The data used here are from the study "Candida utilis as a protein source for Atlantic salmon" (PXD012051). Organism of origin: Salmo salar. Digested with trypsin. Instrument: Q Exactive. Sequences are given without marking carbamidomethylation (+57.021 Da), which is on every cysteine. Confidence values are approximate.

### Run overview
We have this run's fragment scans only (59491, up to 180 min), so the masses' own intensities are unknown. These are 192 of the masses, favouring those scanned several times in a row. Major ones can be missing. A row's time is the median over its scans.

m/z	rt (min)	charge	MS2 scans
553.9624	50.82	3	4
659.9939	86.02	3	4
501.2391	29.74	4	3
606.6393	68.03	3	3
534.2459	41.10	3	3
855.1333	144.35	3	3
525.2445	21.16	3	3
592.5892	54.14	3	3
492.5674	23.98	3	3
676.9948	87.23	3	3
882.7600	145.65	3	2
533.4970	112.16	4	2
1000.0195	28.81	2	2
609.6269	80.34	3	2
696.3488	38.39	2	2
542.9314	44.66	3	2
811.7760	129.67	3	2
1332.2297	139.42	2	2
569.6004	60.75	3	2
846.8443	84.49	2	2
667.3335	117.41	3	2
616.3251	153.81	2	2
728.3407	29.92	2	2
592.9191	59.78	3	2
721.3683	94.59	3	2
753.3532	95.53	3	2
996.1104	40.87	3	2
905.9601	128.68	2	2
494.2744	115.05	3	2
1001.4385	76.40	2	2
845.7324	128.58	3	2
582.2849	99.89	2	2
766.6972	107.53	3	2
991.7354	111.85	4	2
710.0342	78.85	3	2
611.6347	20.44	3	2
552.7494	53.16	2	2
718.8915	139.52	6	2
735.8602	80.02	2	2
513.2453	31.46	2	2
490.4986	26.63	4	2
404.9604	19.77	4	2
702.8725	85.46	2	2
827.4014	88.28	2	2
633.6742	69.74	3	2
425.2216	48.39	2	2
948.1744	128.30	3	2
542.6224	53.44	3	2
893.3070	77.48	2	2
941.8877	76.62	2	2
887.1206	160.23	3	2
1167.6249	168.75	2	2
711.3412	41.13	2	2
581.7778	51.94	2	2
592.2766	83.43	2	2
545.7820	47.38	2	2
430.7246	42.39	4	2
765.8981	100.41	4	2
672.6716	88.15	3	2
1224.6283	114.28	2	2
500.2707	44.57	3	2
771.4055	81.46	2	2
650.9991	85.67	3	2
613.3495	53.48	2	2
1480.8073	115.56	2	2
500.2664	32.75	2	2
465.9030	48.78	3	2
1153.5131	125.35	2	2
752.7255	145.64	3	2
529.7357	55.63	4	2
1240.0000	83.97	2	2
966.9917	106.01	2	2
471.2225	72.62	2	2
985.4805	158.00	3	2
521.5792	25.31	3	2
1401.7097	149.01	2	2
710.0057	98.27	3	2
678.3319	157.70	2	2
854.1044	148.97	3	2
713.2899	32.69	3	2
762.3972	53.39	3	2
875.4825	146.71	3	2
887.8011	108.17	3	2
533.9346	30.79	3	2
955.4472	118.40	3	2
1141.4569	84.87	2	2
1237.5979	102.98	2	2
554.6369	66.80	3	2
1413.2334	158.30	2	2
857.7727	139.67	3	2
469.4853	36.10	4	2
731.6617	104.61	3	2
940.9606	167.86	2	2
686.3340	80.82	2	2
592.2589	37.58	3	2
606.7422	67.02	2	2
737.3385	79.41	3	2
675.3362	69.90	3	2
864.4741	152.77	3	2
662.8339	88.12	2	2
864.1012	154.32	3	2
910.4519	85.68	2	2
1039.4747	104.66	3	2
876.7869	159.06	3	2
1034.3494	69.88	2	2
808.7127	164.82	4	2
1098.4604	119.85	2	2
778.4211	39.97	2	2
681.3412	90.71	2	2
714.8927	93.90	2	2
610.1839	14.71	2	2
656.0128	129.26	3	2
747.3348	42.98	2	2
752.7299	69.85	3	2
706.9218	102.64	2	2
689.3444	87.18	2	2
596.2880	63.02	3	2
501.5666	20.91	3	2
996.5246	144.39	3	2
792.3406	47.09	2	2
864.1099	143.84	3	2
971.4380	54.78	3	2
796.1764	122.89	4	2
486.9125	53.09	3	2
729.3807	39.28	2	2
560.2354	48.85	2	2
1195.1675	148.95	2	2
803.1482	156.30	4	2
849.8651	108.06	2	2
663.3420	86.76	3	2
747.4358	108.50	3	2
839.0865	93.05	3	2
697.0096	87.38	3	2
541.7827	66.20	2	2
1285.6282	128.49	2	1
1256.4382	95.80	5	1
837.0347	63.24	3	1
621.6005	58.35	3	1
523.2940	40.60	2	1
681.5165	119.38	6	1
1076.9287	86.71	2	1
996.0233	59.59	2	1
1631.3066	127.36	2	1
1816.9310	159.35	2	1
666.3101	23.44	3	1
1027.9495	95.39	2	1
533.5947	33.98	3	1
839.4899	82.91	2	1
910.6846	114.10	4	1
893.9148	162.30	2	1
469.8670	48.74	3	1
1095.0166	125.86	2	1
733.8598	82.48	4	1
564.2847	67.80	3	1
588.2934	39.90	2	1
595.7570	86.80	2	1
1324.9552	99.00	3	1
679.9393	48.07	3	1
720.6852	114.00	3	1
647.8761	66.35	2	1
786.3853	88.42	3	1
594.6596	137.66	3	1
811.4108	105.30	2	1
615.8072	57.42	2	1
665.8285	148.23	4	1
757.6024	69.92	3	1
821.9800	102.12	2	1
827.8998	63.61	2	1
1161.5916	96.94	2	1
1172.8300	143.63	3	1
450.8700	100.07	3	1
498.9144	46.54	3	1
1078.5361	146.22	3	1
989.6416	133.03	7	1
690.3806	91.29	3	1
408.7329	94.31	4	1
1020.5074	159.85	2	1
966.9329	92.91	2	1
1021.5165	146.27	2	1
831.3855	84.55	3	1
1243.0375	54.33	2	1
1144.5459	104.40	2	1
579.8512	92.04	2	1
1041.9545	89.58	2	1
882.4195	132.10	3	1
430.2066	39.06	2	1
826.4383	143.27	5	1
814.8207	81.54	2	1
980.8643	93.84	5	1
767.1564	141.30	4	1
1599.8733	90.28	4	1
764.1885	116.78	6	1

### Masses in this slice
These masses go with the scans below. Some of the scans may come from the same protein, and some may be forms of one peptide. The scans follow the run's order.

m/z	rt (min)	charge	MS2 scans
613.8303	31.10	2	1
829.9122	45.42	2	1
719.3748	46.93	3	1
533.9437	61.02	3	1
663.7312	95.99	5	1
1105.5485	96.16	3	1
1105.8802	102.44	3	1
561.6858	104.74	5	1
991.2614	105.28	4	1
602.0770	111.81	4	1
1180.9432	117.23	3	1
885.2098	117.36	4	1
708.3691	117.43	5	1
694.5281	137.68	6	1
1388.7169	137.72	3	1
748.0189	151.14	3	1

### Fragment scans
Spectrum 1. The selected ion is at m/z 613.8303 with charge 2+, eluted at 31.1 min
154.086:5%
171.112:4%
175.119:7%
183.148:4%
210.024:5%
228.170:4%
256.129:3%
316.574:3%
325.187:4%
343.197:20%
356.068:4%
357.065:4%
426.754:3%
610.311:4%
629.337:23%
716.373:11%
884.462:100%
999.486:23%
Interpretation: KVDPASPPYPR
Posterior probability: 99%
Other candidates: nothing close
Fragment ions: y1 = 175.119, b2 = 228.170, internal PAS = 256.129, b3-18 = 325.187, b3 = 343.197, y5 = 629.337, y6 = 716.373, y8 = 884.462, y9 = 999.486

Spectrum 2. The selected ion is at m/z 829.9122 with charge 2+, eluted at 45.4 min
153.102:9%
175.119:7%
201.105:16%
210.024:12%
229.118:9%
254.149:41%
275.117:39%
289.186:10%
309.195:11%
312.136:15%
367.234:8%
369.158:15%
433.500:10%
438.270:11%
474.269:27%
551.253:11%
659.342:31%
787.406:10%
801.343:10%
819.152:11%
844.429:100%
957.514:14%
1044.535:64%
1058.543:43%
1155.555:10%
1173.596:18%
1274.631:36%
Interpretation: VGPMTESLGQGQGQAAK
Posterior probability: 99%
Other candidates: nothing close
Fragment ions: b3 = 254.149, y3 = 289.186, y5 = 474.269, y7 = 659.342, y8 = 787.406, y9 = 844.429, y10 = 957.514, y11 = 1044.535, y12-18 = 1155.555, y12 = 1173.596, y13 = 1274.631

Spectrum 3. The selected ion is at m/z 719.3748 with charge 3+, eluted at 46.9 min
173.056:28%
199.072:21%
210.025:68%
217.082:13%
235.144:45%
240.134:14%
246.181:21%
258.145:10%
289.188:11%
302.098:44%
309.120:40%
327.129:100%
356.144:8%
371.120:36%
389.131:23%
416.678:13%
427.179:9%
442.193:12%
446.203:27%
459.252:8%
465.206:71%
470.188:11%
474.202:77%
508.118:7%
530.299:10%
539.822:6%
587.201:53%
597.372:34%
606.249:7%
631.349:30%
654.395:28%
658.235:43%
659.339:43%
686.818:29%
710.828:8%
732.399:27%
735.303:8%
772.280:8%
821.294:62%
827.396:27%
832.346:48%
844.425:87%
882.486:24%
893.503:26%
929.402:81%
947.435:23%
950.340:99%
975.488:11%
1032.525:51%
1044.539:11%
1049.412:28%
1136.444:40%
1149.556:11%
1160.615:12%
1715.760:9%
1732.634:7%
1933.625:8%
Relative to scan 2, this peptide measures about 497.29 Da heavier. Recurring here: that scan's y3, y7, y9 and y11.
Interpretation: KVQAAVGPMTESLGQGQGQAAK
Posterior probability: 90%
Other candidates: nothing close
Fragment ions: y3 = 289.188, b6 = 597.372, b7 = 654.395, y7 = 659.339, y9-17 = 827.396, y9 = 844.425, b9 = 882.486, y11 = 1044.539

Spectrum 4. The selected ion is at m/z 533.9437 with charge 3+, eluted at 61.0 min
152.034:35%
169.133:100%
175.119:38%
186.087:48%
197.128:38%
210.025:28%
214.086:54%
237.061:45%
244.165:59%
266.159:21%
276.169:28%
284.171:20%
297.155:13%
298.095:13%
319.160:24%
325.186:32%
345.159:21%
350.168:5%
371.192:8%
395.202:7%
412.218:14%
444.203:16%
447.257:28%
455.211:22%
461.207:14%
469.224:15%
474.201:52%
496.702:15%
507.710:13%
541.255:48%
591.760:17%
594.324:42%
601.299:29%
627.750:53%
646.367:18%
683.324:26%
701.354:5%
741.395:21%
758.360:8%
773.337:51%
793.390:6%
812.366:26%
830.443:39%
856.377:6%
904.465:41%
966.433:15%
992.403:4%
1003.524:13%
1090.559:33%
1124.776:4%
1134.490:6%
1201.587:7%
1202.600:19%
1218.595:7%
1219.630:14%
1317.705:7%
Interpretation: GQPVQSVYFFKGDK
Posterior probability: 99%
Other candidates: nothing close
Fragment ions: b2 = 186.087, y3 = 319.160, internal QPV = 325.186, internal SVY = 350.168, internal PVQS = 412.218, y4 = 447.257, y5 = 594.324, y10-17^2 = 601.299, y6 = 741.395, y7 = 904.465, y8 = 1003.524, y9 = 1090.559, y10-17 = 1201.587, y11 = 1317.705

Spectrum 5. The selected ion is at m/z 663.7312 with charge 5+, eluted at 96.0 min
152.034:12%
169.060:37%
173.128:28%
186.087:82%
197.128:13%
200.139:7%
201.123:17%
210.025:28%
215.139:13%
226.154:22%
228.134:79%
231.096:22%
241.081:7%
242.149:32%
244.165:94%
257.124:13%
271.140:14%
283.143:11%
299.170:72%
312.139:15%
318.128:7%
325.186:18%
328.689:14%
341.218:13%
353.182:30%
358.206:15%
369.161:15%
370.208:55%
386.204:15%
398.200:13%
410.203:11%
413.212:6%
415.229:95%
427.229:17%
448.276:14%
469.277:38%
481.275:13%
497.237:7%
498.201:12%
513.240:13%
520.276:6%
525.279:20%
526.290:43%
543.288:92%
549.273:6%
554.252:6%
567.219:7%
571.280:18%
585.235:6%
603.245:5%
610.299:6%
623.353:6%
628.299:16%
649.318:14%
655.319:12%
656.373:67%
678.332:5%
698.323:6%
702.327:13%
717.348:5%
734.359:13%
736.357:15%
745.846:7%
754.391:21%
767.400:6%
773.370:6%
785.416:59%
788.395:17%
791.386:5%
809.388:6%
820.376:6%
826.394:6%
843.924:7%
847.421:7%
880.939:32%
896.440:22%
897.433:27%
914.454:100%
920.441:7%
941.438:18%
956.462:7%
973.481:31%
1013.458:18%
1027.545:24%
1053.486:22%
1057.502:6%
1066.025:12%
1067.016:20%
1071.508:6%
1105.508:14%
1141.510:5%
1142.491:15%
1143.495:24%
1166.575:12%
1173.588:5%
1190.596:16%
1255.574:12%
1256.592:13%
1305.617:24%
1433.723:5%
Interpretation: VQAAVGPMTESLGQGQGQAAKDYIEELQGNPK
Posterior probability: 99%
Other candidates: nothing close
Fragment ions: internal SL-28 = 173.128, internal GQ = 186.087, a2 = 200.139, internal SL = 201.123, y2-18 = 226.154, b2 = 228.134, internal TE = 231.096, internal LQ = 242.149, y2 = 244.165, internal GQA = 257.124, internal QAA = 271.140, b3 = 299.170, internal TES = 318.128, internal AVGP = 325.186, y6^2 = 328.689, b4-17 = 353.182, y3 = 358.206, b4 = 370.208, internal SLGQ = 386.204, y4-17 = 398.200, internal LQGN = 413.212, y4 = 415.229, b5 = 469.277, internal KDYI = 520.276, b6 = 526.290, y5 = 543.288, b7 = 623.353, y18^3 = 649.318, y6 = 656.373, b8 = 754.391, y7-18 = 767.400, y7 = 785.416, y14^2 = 788.395, y15-17^2 = 843.924, y16^2 = 880.939, y8-18 = 896.440, y8-17 = 897.433, y8 = 914.454, y18^2 = 973.481, y9 = 1027.545, b11-18 = 1053.486, y20-17^2 = 1057.502, y20^2 = 1066.025, b11 = 1071.508, b12-18 = 1166.575, y10-17 = 1173.588, y10 = 1190.596, b25-18^2 = 1256.592, y11 = 1305.617, y12 = 1433.723

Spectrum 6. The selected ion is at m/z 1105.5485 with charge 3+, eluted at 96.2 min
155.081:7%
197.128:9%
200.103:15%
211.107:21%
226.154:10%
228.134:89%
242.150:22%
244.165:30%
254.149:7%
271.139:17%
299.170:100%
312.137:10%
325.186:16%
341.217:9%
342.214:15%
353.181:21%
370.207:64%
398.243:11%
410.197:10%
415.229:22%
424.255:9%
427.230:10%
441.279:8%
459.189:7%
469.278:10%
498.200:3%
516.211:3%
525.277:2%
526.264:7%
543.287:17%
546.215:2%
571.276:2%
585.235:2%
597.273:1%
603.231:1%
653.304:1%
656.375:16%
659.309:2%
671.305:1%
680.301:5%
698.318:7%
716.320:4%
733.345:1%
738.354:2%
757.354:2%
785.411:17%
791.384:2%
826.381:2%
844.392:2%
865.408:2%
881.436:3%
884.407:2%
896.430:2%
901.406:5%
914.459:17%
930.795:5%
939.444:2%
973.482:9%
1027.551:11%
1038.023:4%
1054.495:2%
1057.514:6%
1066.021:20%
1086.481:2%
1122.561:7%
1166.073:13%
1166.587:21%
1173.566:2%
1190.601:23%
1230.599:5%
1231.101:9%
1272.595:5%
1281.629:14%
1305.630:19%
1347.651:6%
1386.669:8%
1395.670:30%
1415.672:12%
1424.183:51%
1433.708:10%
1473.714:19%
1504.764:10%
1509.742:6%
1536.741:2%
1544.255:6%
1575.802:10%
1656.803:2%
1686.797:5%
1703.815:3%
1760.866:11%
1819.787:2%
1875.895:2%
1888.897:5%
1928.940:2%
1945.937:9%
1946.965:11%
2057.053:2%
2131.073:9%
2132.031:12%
The same neutral mass as scan 5, at another charge and at about the same time. Shared peaks include scan 5's y7, y8, y9, y10, y11, y12, y18^2 and y20^2.
Interpretation: VQAAVGPMTESLGQGQGQAAKDYIEELQGNPK
Posterior probability: 99%
Other candidates: nothing close
Fragment ions: internal GP = 155.081, internal QA = 200.103, b2-17 = 211.107, y2-18 = 226.154, b2 = 228.134, internal LQ = 242.150, y2 = 244.165, internal VGP = 254.149, internal QAA = 271.139, b3 = 299.170, internal AVGP = 325.186, a4 = 342.214, b4-17 = 353.181, b4 = 370.207, y4 = 415.229, a5 = 441.279, internal PMTE = 459.189, b5 = 469.278, y5-17 = 526.264, y5 = 543.287, y6 = 656.375, internal PMTESL = 659.309, y7 = 785.411, y8 = 914.459, y18^2 = 973.482, y9 = 1027.551, b11-17 = 1054.495, y20-17^2 = 1057.514, y20^2 = 1066.021, y21^2 = 1122.561, y22^2 = 1166.073, b12-18 = 1166.587, y10-17 = 1173.566, y10 = 1190.601, y23^2 = 1230.599, y23^2 M+1 = 1231.101, y24-17^2 = 1272.595, y11 = 1305.630, b27^2 = 1386.669, y12 = 1433.708, y13 = 1504.764, b16-18 = 1536.741, y30^2 = 1544.255, y14 = 1575.802, y16 = 1760.866, y18-17 = 1928.940, y18 = 1945.937

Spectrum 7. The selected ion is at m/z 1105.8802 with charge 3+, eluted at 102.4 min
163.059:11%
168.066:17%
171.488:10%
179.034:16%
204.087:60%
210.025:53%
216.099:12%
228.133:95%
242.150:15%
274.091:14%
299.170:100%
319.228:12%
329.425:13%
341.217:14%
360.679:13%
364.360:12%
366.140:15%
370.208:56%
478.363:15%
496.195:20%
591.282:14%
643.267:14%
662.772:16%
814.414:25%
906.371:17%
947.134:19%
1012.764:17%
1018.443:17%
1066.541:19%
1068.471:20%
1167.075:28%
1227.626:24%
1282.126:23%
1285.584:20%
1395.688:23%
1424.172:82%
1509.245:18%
Interpretation: VQAAVGPMTESLGEGQGQAAKDYIEELQGNPK
Posterior probability: 50%
Other candidates: nothing close
Fragment ions: b2 = 228.133, internal AAV = 242.150, b3 = 299.170, b4 = 370.208, y27^2 = 1424.172, y29^2 = 1509.245

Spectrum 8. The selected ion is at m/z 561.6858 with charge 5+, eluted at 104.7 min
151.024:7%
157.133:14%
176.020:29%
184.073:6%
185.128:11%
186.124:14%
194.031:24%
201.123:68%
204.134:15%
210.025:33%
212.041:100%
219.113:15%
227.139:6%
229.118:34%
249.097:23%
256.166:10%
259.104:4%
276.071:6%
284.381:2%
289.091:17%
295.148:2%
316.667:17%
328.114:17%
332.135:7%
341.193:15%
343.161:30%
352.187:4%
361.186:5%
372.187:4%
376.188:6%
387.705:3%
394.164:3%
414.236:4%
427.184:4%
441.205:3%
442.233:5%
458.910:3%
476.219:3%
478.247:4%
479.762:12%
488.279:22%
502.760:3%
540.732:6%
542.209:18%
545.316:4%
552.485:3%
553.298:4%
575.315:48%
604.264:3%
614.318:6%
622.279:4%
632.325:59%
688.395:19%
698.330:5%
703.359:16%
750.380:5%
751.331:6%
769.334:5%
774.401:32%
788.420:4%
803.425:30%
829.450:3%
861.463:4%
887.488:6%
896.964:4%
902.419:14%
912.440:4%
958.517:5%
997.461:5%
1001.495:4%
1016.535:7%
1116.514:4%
Interpretation: DINVGFEKIPDDVDAAFAIAAPGHHGK
Posterior probability: 99%
Other candidates: nothing close
Fragment ions: y2-18 = 186.124, a2 = 201.123, y2 = 204.134, b2 = 229.118, internal AIA = 256.166, y6^2 = 316.667, internal PDD = 328.114, y3 = 341.193, b3 = 343.161, y7^2 = 352.187, internal AAFA = 361.186, y8^2 = 387.705, a4 = 414.236, internal PDDV = 427.184, b4 = 442.233, y4 = 478.247, y10^2 = 479.762, internal PDDVD = 542.209, y11^2 = 553.298, y6 = 632.325, y7 = 703.359, y8 = 774.401, y9 = 887.488, y10 = 958.517, b9 = 1016.535

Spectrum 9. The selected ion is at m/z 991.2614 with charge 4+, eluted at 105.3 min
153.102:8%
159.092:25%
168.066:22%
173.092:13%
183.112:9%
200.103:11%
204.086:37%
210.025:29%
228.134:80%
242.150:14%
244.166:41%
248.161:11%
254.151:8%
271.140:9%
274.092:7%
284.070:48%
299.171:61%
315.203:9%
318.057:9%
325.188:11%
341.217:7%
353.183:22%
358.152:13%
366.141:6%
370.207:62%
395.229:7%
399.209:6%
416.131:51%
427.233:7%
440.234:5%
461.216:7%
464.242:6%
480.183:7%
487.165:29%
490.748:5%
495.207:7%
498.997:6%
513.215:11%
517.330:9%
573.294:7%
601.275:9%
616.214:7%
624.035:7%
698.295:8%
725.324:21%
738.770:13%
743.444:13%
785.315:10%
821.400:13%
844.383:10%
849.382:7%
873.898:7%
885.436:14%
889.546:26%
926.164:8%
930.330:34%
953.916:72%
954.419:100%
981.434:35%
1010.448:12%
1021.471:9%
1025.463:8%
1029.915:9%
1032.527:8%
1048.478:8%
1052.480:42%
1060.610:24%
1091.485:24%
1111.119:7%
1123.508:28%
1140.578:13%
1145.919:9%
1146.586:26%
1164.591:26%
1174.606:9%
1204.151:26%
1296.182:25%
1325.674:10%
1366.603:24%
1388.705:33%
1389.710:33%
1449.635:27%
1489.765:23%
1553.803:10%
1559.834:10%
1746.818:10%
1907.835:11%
Interpretation: VQAAVGPMTESLGQGQGQAAKDYIEELQGNPKFLSAVK selected as M+2
Posterior probability: 85%
Other candidates: nothing close
Fragment ions: b2 = 228.134, internal AAV = 242.150, internal VGP = 254.151, internal QAA = 271.140, b3 = 299.171, internal AVGP = 325.188, b4-17 = 353.183, b4 = 370.207, y5 = 517.330, y8 = 889.546, y10 = 1060.610, y33^3 = 1164.591, y24^2 = 1296.182, y26^2 = 1388.705, y14 = 1559.834

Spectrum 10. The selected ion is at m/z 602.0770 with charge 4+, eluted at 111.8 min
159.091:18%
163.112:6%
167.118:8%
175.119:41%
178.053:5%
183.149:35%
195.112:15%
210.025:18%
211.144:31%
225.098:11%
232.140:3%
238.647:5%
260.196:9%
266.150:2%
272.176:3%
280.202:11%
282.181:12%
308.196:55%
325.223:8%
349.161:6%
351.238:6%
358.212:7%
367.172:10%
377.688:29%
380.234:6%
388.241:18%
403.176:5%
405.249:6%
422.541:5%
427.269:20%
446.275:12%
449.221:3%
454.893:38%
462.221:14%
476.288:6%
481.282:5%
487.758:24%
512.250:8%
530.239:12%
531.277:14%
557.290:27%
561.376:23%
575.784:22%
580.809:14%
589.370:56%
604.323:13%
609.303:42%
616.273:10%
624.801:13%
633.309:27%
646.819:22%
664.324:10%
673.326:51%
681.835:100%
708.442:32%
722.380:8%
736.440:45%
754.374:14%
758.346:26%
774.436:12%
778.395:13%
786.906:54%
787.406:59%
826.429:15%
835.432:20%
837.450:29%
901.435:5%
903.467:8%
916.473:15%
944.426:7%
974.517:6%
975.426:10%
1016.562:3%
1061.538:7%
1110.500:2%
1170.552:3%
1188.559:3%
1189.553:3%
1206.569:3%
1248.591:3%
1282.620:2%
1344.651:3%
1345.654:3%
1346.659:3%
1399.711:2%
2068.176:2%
Interpretation: PLAPPLFPPLPPLWDHNDGRR
Posterior probability: 99%
Other candidates: nothing close
Fragment ions: W immonium = 159.091, internal PP-28 = 167.118, y1 = 175.119, a2 = 183.149, internal PP = 195.112, b2 = 211.144, internal APP = 266.150, b3 = 282.181, internal PPL = 308.196, internal PLF = 358.212, y6^2 = 377.688, y3 = 388.241, internal PPLP = 405.249, y10^3 = 422.541, y11^3 = 454.893, b5 = 476.288, internal PLWD = 512.250, y14^3 = 557.290, a6 = 561.376, y9-18^2 = 575.784, b6 = 589.370, internal PPLWD = 609.303, y10-17^2 = 624.801, y10^2 = 633.309, y11-17^2 = 673.326, y11^2 = 681.835, a7 = 708.442, b7 = 736.440, y6 = 754.374, y13-17^2 = 778.395, y13^2 = 786.906, y13^2 M+1 = 787.406, y14-18^2 = 826.429, y14^2 = 835.432, y10-17 = 1248.591, y11-18 = 1344.651, y11-18 M+1 = 1345.654, y11-18 M+2 = 1346.659

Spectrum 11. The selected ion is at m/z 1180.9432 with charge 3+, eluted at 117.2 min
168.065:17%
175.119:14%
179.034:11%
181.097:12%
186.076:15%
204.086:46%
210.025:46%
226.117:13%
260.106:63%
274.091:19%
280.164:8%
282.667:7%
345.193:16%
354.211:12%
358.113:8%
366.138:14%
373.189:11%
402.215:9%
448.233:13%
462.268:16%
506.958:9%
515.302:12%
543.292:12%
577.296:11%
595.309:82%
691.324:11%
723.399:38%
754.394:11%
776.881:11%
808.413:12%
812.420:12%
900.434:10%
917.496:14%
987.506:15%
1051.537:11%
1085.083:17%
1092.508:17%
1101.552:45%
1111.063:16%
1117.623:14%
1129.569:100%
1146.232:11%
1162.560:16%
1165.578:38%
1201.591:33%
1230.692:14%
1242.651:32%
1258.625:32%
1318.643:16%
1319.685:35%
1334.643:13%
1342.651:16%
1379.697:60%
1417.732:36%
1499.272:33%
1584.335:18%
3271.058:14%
Interpretation: MAGLGLYGHYVRPHVGTYLDEAITSIKGYLDK selected as M+3
Posterior probability: 90%
Other candidates: nothing close
Fragment ions: b3 = 260.106, a4 = 345.193, b4 = 373.189, y8^2 = 462.268, b6 = 543.292, y5-18 = 577.296, y5 = 595.309, y6 = 723.399, b14^2 = 776.881, b9 = 900.434, y20-18^2 = 1101.552, b11 = 1162.560, b21^2 = 1165.578, b12 = 1318.643, y23^2 = 1319.685, b25-18^2 = 1342.651, y24-17^2 = 1379.697

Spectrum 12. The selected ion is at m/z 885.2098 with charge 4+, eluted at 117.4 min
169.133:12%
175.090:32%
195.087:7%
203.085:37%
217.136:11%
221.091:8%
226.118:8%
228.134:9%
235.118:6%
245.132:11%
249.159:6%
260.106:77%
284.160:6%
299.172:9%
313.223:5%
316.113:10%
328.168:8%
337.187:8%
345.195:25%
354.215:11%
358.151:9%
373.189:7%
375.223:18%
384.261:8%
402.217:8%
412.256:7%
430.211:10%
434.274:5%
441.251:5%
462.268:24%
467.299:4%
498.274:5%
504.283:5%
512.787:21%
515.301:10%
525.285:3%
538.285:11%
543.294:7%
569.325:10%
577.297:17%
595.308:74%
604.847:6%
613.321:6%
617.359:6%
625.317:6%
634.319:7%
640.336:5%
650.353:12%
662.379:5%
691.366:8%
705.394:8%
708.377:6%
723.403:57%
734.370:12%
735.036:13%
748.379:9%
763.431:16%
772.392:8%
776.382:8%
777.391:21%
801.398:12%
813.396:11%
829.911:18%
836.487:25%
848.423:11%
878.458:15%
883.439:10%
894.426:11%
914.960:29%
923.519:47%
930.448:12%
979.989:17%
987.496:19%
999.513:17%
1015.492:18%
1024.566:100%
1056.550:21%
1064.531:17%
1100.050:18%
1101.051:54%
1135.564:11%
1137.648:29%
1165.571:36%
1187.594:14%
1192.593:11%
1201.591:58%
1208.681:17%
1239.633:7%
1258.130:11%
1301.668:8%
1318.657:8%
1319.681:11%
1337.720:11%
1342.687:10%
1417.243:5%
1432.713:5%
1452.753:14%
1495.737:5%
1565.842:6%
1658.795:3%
Interpretation: MAGLGLYGHYVRPHVGTYLDEAITSIKGYLDK
Posterior probability: 99%
Other candidates: nothing close
Fragment ions: a2 = 175.090, internal GH = 195.087, b2 = 203.085, internal YG = 221.091, internal GLG = 228.134, internal PH = 235.118, b3 = 260.106, internal AGLG = 299.172, internal DEA = 316.113, a4 = 345.195, internal YGH = 358.151, b4 = 373.189, y3 = 375.223, a5 = 402.217, b5 = 430.211, y8^2 = 462.268, y9^2 = 512.787, a6 = 515.301, b6-18 = 525.285, y4 = 538.285, b6 = 543.294, y10^2 = 569.325, y5-18 = 577.297, y5 = 595.308, y11^2 = 604.847, y6-18 = 705.394, y6 = 723.403, b20^3 = 734.370, b21^3 = 777.391, y7 = 836.487, y8 = 923.519, y9 = 1024.566, b20^2 = 1101.051, y10 = 1137.648, b21^2 = 1165.571, y11 = 1208.681, b12 = 1318.657, y23^2 = 1319.681, y12 = 1337.720, y13 = 1452.753, y14 = 1565.842

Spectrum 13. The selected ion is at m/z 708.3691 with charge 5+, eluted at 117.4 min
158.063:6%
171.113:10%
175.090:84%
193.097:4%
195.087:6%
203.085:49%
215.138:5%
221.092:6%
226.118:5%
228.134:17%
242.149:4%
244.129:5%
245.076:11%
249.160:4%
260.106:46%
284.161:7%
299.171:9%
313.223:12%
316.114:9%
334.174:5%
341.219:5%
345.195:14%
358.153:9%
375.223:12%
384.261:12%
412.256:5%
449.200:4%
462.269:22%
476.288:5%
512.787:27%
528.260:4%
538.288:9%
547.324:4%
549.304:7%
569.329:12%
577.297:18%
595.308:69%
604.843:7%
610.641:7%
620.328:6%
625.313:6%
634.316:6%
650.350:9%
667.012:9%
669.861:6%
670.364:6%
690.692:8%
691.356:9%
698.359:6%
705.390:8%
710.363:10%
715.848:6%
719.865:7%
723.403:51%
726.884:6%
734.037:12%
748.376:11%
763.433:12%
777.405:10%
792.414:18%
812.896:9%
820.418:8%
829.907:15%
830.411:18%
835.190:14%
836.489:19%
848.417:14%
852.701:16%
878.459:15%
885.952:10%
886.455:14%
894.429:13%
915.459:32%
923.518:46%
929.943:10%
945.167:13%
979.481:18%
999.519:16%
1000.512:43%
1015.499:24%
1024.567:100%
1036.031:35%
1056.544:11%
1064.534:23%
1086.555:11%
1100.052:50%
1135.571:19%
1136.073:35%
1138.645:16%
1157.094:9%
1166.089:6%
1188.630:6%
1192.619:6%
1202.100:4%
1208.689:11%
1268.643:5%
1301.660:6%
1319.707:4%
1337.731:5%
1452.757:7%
Same neutral mass as scan 12, in a different charge state and at about the same time. The peaks in common include scan 12's y9, y9^2, y10^2, y11, y11^2, y12, y13 and y23^2.
Interpretation: MAGLGLYGHYVRPHVGTYLDEAITSIKGYLDK
Posterior probability: 90%
Other candidates: nothing close
Fragment ions: internal GL = 171.113, a2 = 175.090, internal YG-28 = 193.097, internal GH = 195.087, b2 = 203.085, internal IT = 215.138, internal YG = 221.092, internal GLG = 228.134, internal AGL = 242.149, y2-18 = 244.129, internal DE = 245.076, b3 = 260.106, internal AGLG = 299.171, internal DEA = 316.114, internal GLY = 334.174, internal GLGL = 341.219, internal YGH = 358.153, y3 = 375.223, internal GYLD = 449.200, internal IKGY = 462.269, y9^2 = 512.787, y4 = 538.288, y10^2 = 569.329, y5-18 = 577.297, y5 = 595.308, y11^2 = 604.843, y6-18 = 705.390, y6 = 723.403, y13^2 = 726.884, y7 = 836.489, y8 = 923.518, y9 = 1024.567, y21^2 = 1188.630, y11 = 1208.689, y23^2 = 1319.707, y12 = 1337.731, y13 = 1452.757

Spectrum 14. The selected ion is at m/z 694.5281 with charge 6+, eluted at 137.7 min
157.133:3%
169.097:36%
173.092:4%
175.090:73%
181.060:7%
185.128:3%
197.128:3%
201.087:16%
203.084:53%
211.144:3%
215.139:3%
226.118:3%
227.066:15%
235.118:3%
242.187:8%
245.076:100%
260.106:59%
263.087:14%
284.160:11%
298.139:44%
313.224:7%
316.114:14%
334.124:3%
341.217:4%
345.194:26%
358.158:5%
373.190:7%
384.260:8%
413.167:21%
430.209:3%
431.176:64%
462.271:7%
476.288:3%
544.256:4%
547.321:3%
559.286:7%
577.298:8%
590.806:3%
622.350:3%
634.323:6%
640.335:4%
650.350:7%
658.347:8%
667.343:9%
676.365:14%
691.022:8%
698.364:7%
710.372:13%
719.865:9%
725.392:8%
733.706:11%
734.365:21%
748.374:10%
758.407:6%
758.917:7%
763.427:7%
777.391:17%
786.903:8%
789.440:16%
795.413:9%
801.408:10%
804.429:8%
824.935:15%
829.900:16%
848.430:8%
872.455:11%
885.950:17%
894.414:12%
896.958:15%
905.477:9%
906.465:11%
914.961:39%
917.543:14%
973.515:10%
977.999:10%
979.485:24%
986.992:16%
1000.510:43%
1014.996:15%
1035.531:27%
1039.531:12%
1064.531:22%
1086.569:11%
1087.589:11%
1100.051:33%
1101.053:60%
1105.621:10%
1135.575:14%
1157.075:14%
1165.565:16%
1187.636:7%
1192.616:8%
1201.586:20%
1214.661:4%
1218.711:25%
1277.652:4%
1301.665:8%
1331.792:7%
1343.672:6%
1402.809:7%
Relative to scan 12, this peptide measures about 624.31 Da heavier. Recurring here: that scan's b2, b3, b4, b5, b20^2, b20^3, b21^2 and b21^3. Moved by the same mass, divided by the ion's charge: scan 12's y9^2 to 824.935 (y15^2 here).
Interpretation: MAGLGLYGHYVRPHVGTYLDEAITSIKGYLDKVLPAED
Posterior probability: 90%
Other candidates: nothing close
Fragment ions: internal AI-28 = 157.133, internal PA = 169.097, internal EA-28 = 173.092, a2 = 175.090, internal AI = 185.128, internal IT-18 = 197.128, internal EA = 201.087, b2 = 203.084, internal LP = 211.144, internal IT = 215.139, internal PH = 235.118, internal IK = 242.187, y2-18 = 245.076, b3 = 260.106, y2 = 263.087, internal PAE = 298.139, y3-18 = 316.114, y3 = 334.124, internal GLGL = 341.217, a4 = 345.194, internal LDE = 358.158, b4 = 373.190, y4-18 = 413.167, b5 = 430.209, y4 = 431.176, internal IKGY = 462.271, y5 = 544.256, b20^3 = 734.365, b21^3 = 777.391, y15^2 = 824.935, b24^3 = 872.455, b17-17^2 = 896.958, b17^2 = 905.477, b18-18^2 = 977.999, b18^2 = 986.992, y20-18^2 = 1086.569, b20^2 = 1101.053, b21-17^2 = 1157.075, b21^2 = 1165.565, y11-18 = 1201.586, y35^3 = 1301.665

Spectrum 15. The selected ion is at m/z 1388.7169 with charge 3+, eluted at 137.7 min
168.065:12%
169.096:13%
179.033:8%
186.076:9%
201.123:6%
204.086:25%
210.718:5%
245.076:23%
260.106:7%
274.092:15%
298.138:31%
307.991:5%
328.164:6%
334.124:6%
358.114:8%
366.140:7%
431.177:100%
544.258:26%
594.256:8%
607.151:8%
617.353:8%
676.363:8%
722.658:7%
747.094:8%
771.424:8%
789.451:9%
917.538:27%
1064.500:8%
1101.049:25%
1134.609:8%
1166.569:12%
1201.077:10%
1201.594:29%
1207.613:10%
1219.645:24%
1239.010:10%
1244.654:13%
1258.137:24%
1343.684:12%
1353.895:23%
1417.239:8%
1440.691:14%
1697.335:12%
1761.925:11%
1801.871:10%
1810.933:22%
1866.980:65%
Interpretation: MAGLGLYGHYVRPHVGTYLDEAITSIKGYLDKVLPAED selected as M+2
Posterior probability: 60%
Other candidates: nothing close
Fragment ions: internal PA = 169.096, internal SI = 201.123, y2-18 = 245.076, b3 = 260.106, internal PAE = 298.138, y3 = 334.124, y4 = 431.177, y5 = 544.258, y7 = 771.424, b20^2 = 1101.049, b22^2 = 1201.077, y33^2 = 1866.980

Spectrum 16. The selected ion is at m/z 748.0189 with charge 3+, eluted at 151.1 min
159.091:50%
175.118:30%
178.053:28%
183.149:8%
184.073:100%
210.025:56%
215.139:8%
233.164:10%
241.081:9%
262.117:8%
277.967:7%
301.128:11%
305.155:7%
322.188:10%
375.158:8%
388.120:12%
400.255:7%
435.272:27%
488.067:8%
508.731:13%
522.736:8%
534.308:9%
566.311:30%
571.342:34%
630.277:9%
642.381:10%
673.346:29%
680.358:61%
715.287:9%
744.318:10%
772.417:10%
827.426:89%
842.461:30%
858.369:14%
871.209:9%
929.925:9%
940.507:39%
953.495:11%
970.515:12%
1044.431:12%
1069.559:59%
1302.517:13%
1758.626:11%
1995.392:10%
Interpretation: TDIYHNNWEELFNMLFR
Posterior probability: 98%
Other candidates: nothing close
Fragment ions: W immonium = 159.091, y1 = 175.118, internal FN = 262.117, internal YH = 301.128, y2-17 = 305.155, y2 = 322.188, y3 = 435.272, b8^2 = 522.736, y4 = 566.311, b5 = 630.277, y5 = 680.358, b6 = 744.318, y6 = 827.426, b7 = 858.369, y7 = 940.507, y8 = 1069.559, b10 = 1302.517

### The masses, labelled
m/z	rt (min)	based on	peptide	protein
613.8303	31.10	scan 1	KVDPASPPYPR	Vitronectin (A0A1S3NSE7)
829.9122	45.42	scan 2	VGPMTESLGQGQGQAAK	a variant or close relative of apoa2
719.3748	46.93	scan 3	KVQAAVGPMTESLGQGQGQAAK	a variant or close relative of apoa2
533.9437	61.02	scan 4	GQPVQSVYFFKGDK	Vitronectin (A0A1S3NSE7)
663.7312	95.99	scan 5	VQAAVGPMTESLGQGQGQAAKDYIEELQGNPK	a variant or close relative of apoa2
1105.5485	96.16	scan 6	VQAAVGPMTESLGQGQGQAAKDYIEELQGNPK	a variant or close relative of apoa2
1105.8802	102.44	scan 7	VQAAVGPMTESLGEGQGQAAKDYIEELQGNPK (uncertain)	apoa2, if the peptide is right
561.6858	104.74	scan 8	DINVGFEKIPDDVDAAFAIAAPGHHGK	Vitronectin (A0A1S3NSE7)
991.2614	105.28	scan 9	VQAAVGPMTESLGQGQGQAAKDYIEELQGNPKFLSAVK selected as M+2	a variant or close relative of apoa2
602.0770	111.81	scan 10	PLAPPLFPPLPPLWDHNDGRR	Vitronectin (A0A1S3NSE7)
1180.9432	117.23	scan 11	MAGLGLYGHYVRPHVGTYLDEAITSIKGYLDK selected as M+3	a variant or close relative of apoa2
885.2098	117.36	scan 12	MAGLGLYGHYVRPHVGTYLDEAITSIKGYLDK	a variant or close relative of apoa2
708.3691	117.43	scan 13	MAGLGLYGHYVRPHVGTYLDEAITSIKGYLDK	a variant or close relative of apoa2
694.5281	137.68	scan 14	MAGLGLYGHYVRPHVGTYLDEAITSIKGYLDKVLPAED	a variant or close relative of apoa2
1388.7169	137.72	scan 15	MAGLGLYGHYVRPHVGTYLDEAITSIKGYLDKVLPAED selected as M+2 (uncertain)	a variant or close relative of apoa2, if the peptide is right
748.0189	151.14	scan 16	TDIYHNNWEELFNMLFR	Vitronectin (A0A1S3NSE7)

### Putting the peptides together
- Scans 1, 4, 8, 10 and 16: 5 peptides of Vitronectin (LOC106581031, A0A1S3NSE7). These scans cover residues 327-353, 394-410, 447-467, 628-641 and 651-661 of its 680 residues.
- Scans 2, 3, 5, 6, 9, 11, 12, 13 and 14: 6 peptides of Apolipoprotein A-II (apoa2, A0A1S3N7Q2) or of its close relatives. Scans 7 and 15 may belong here too.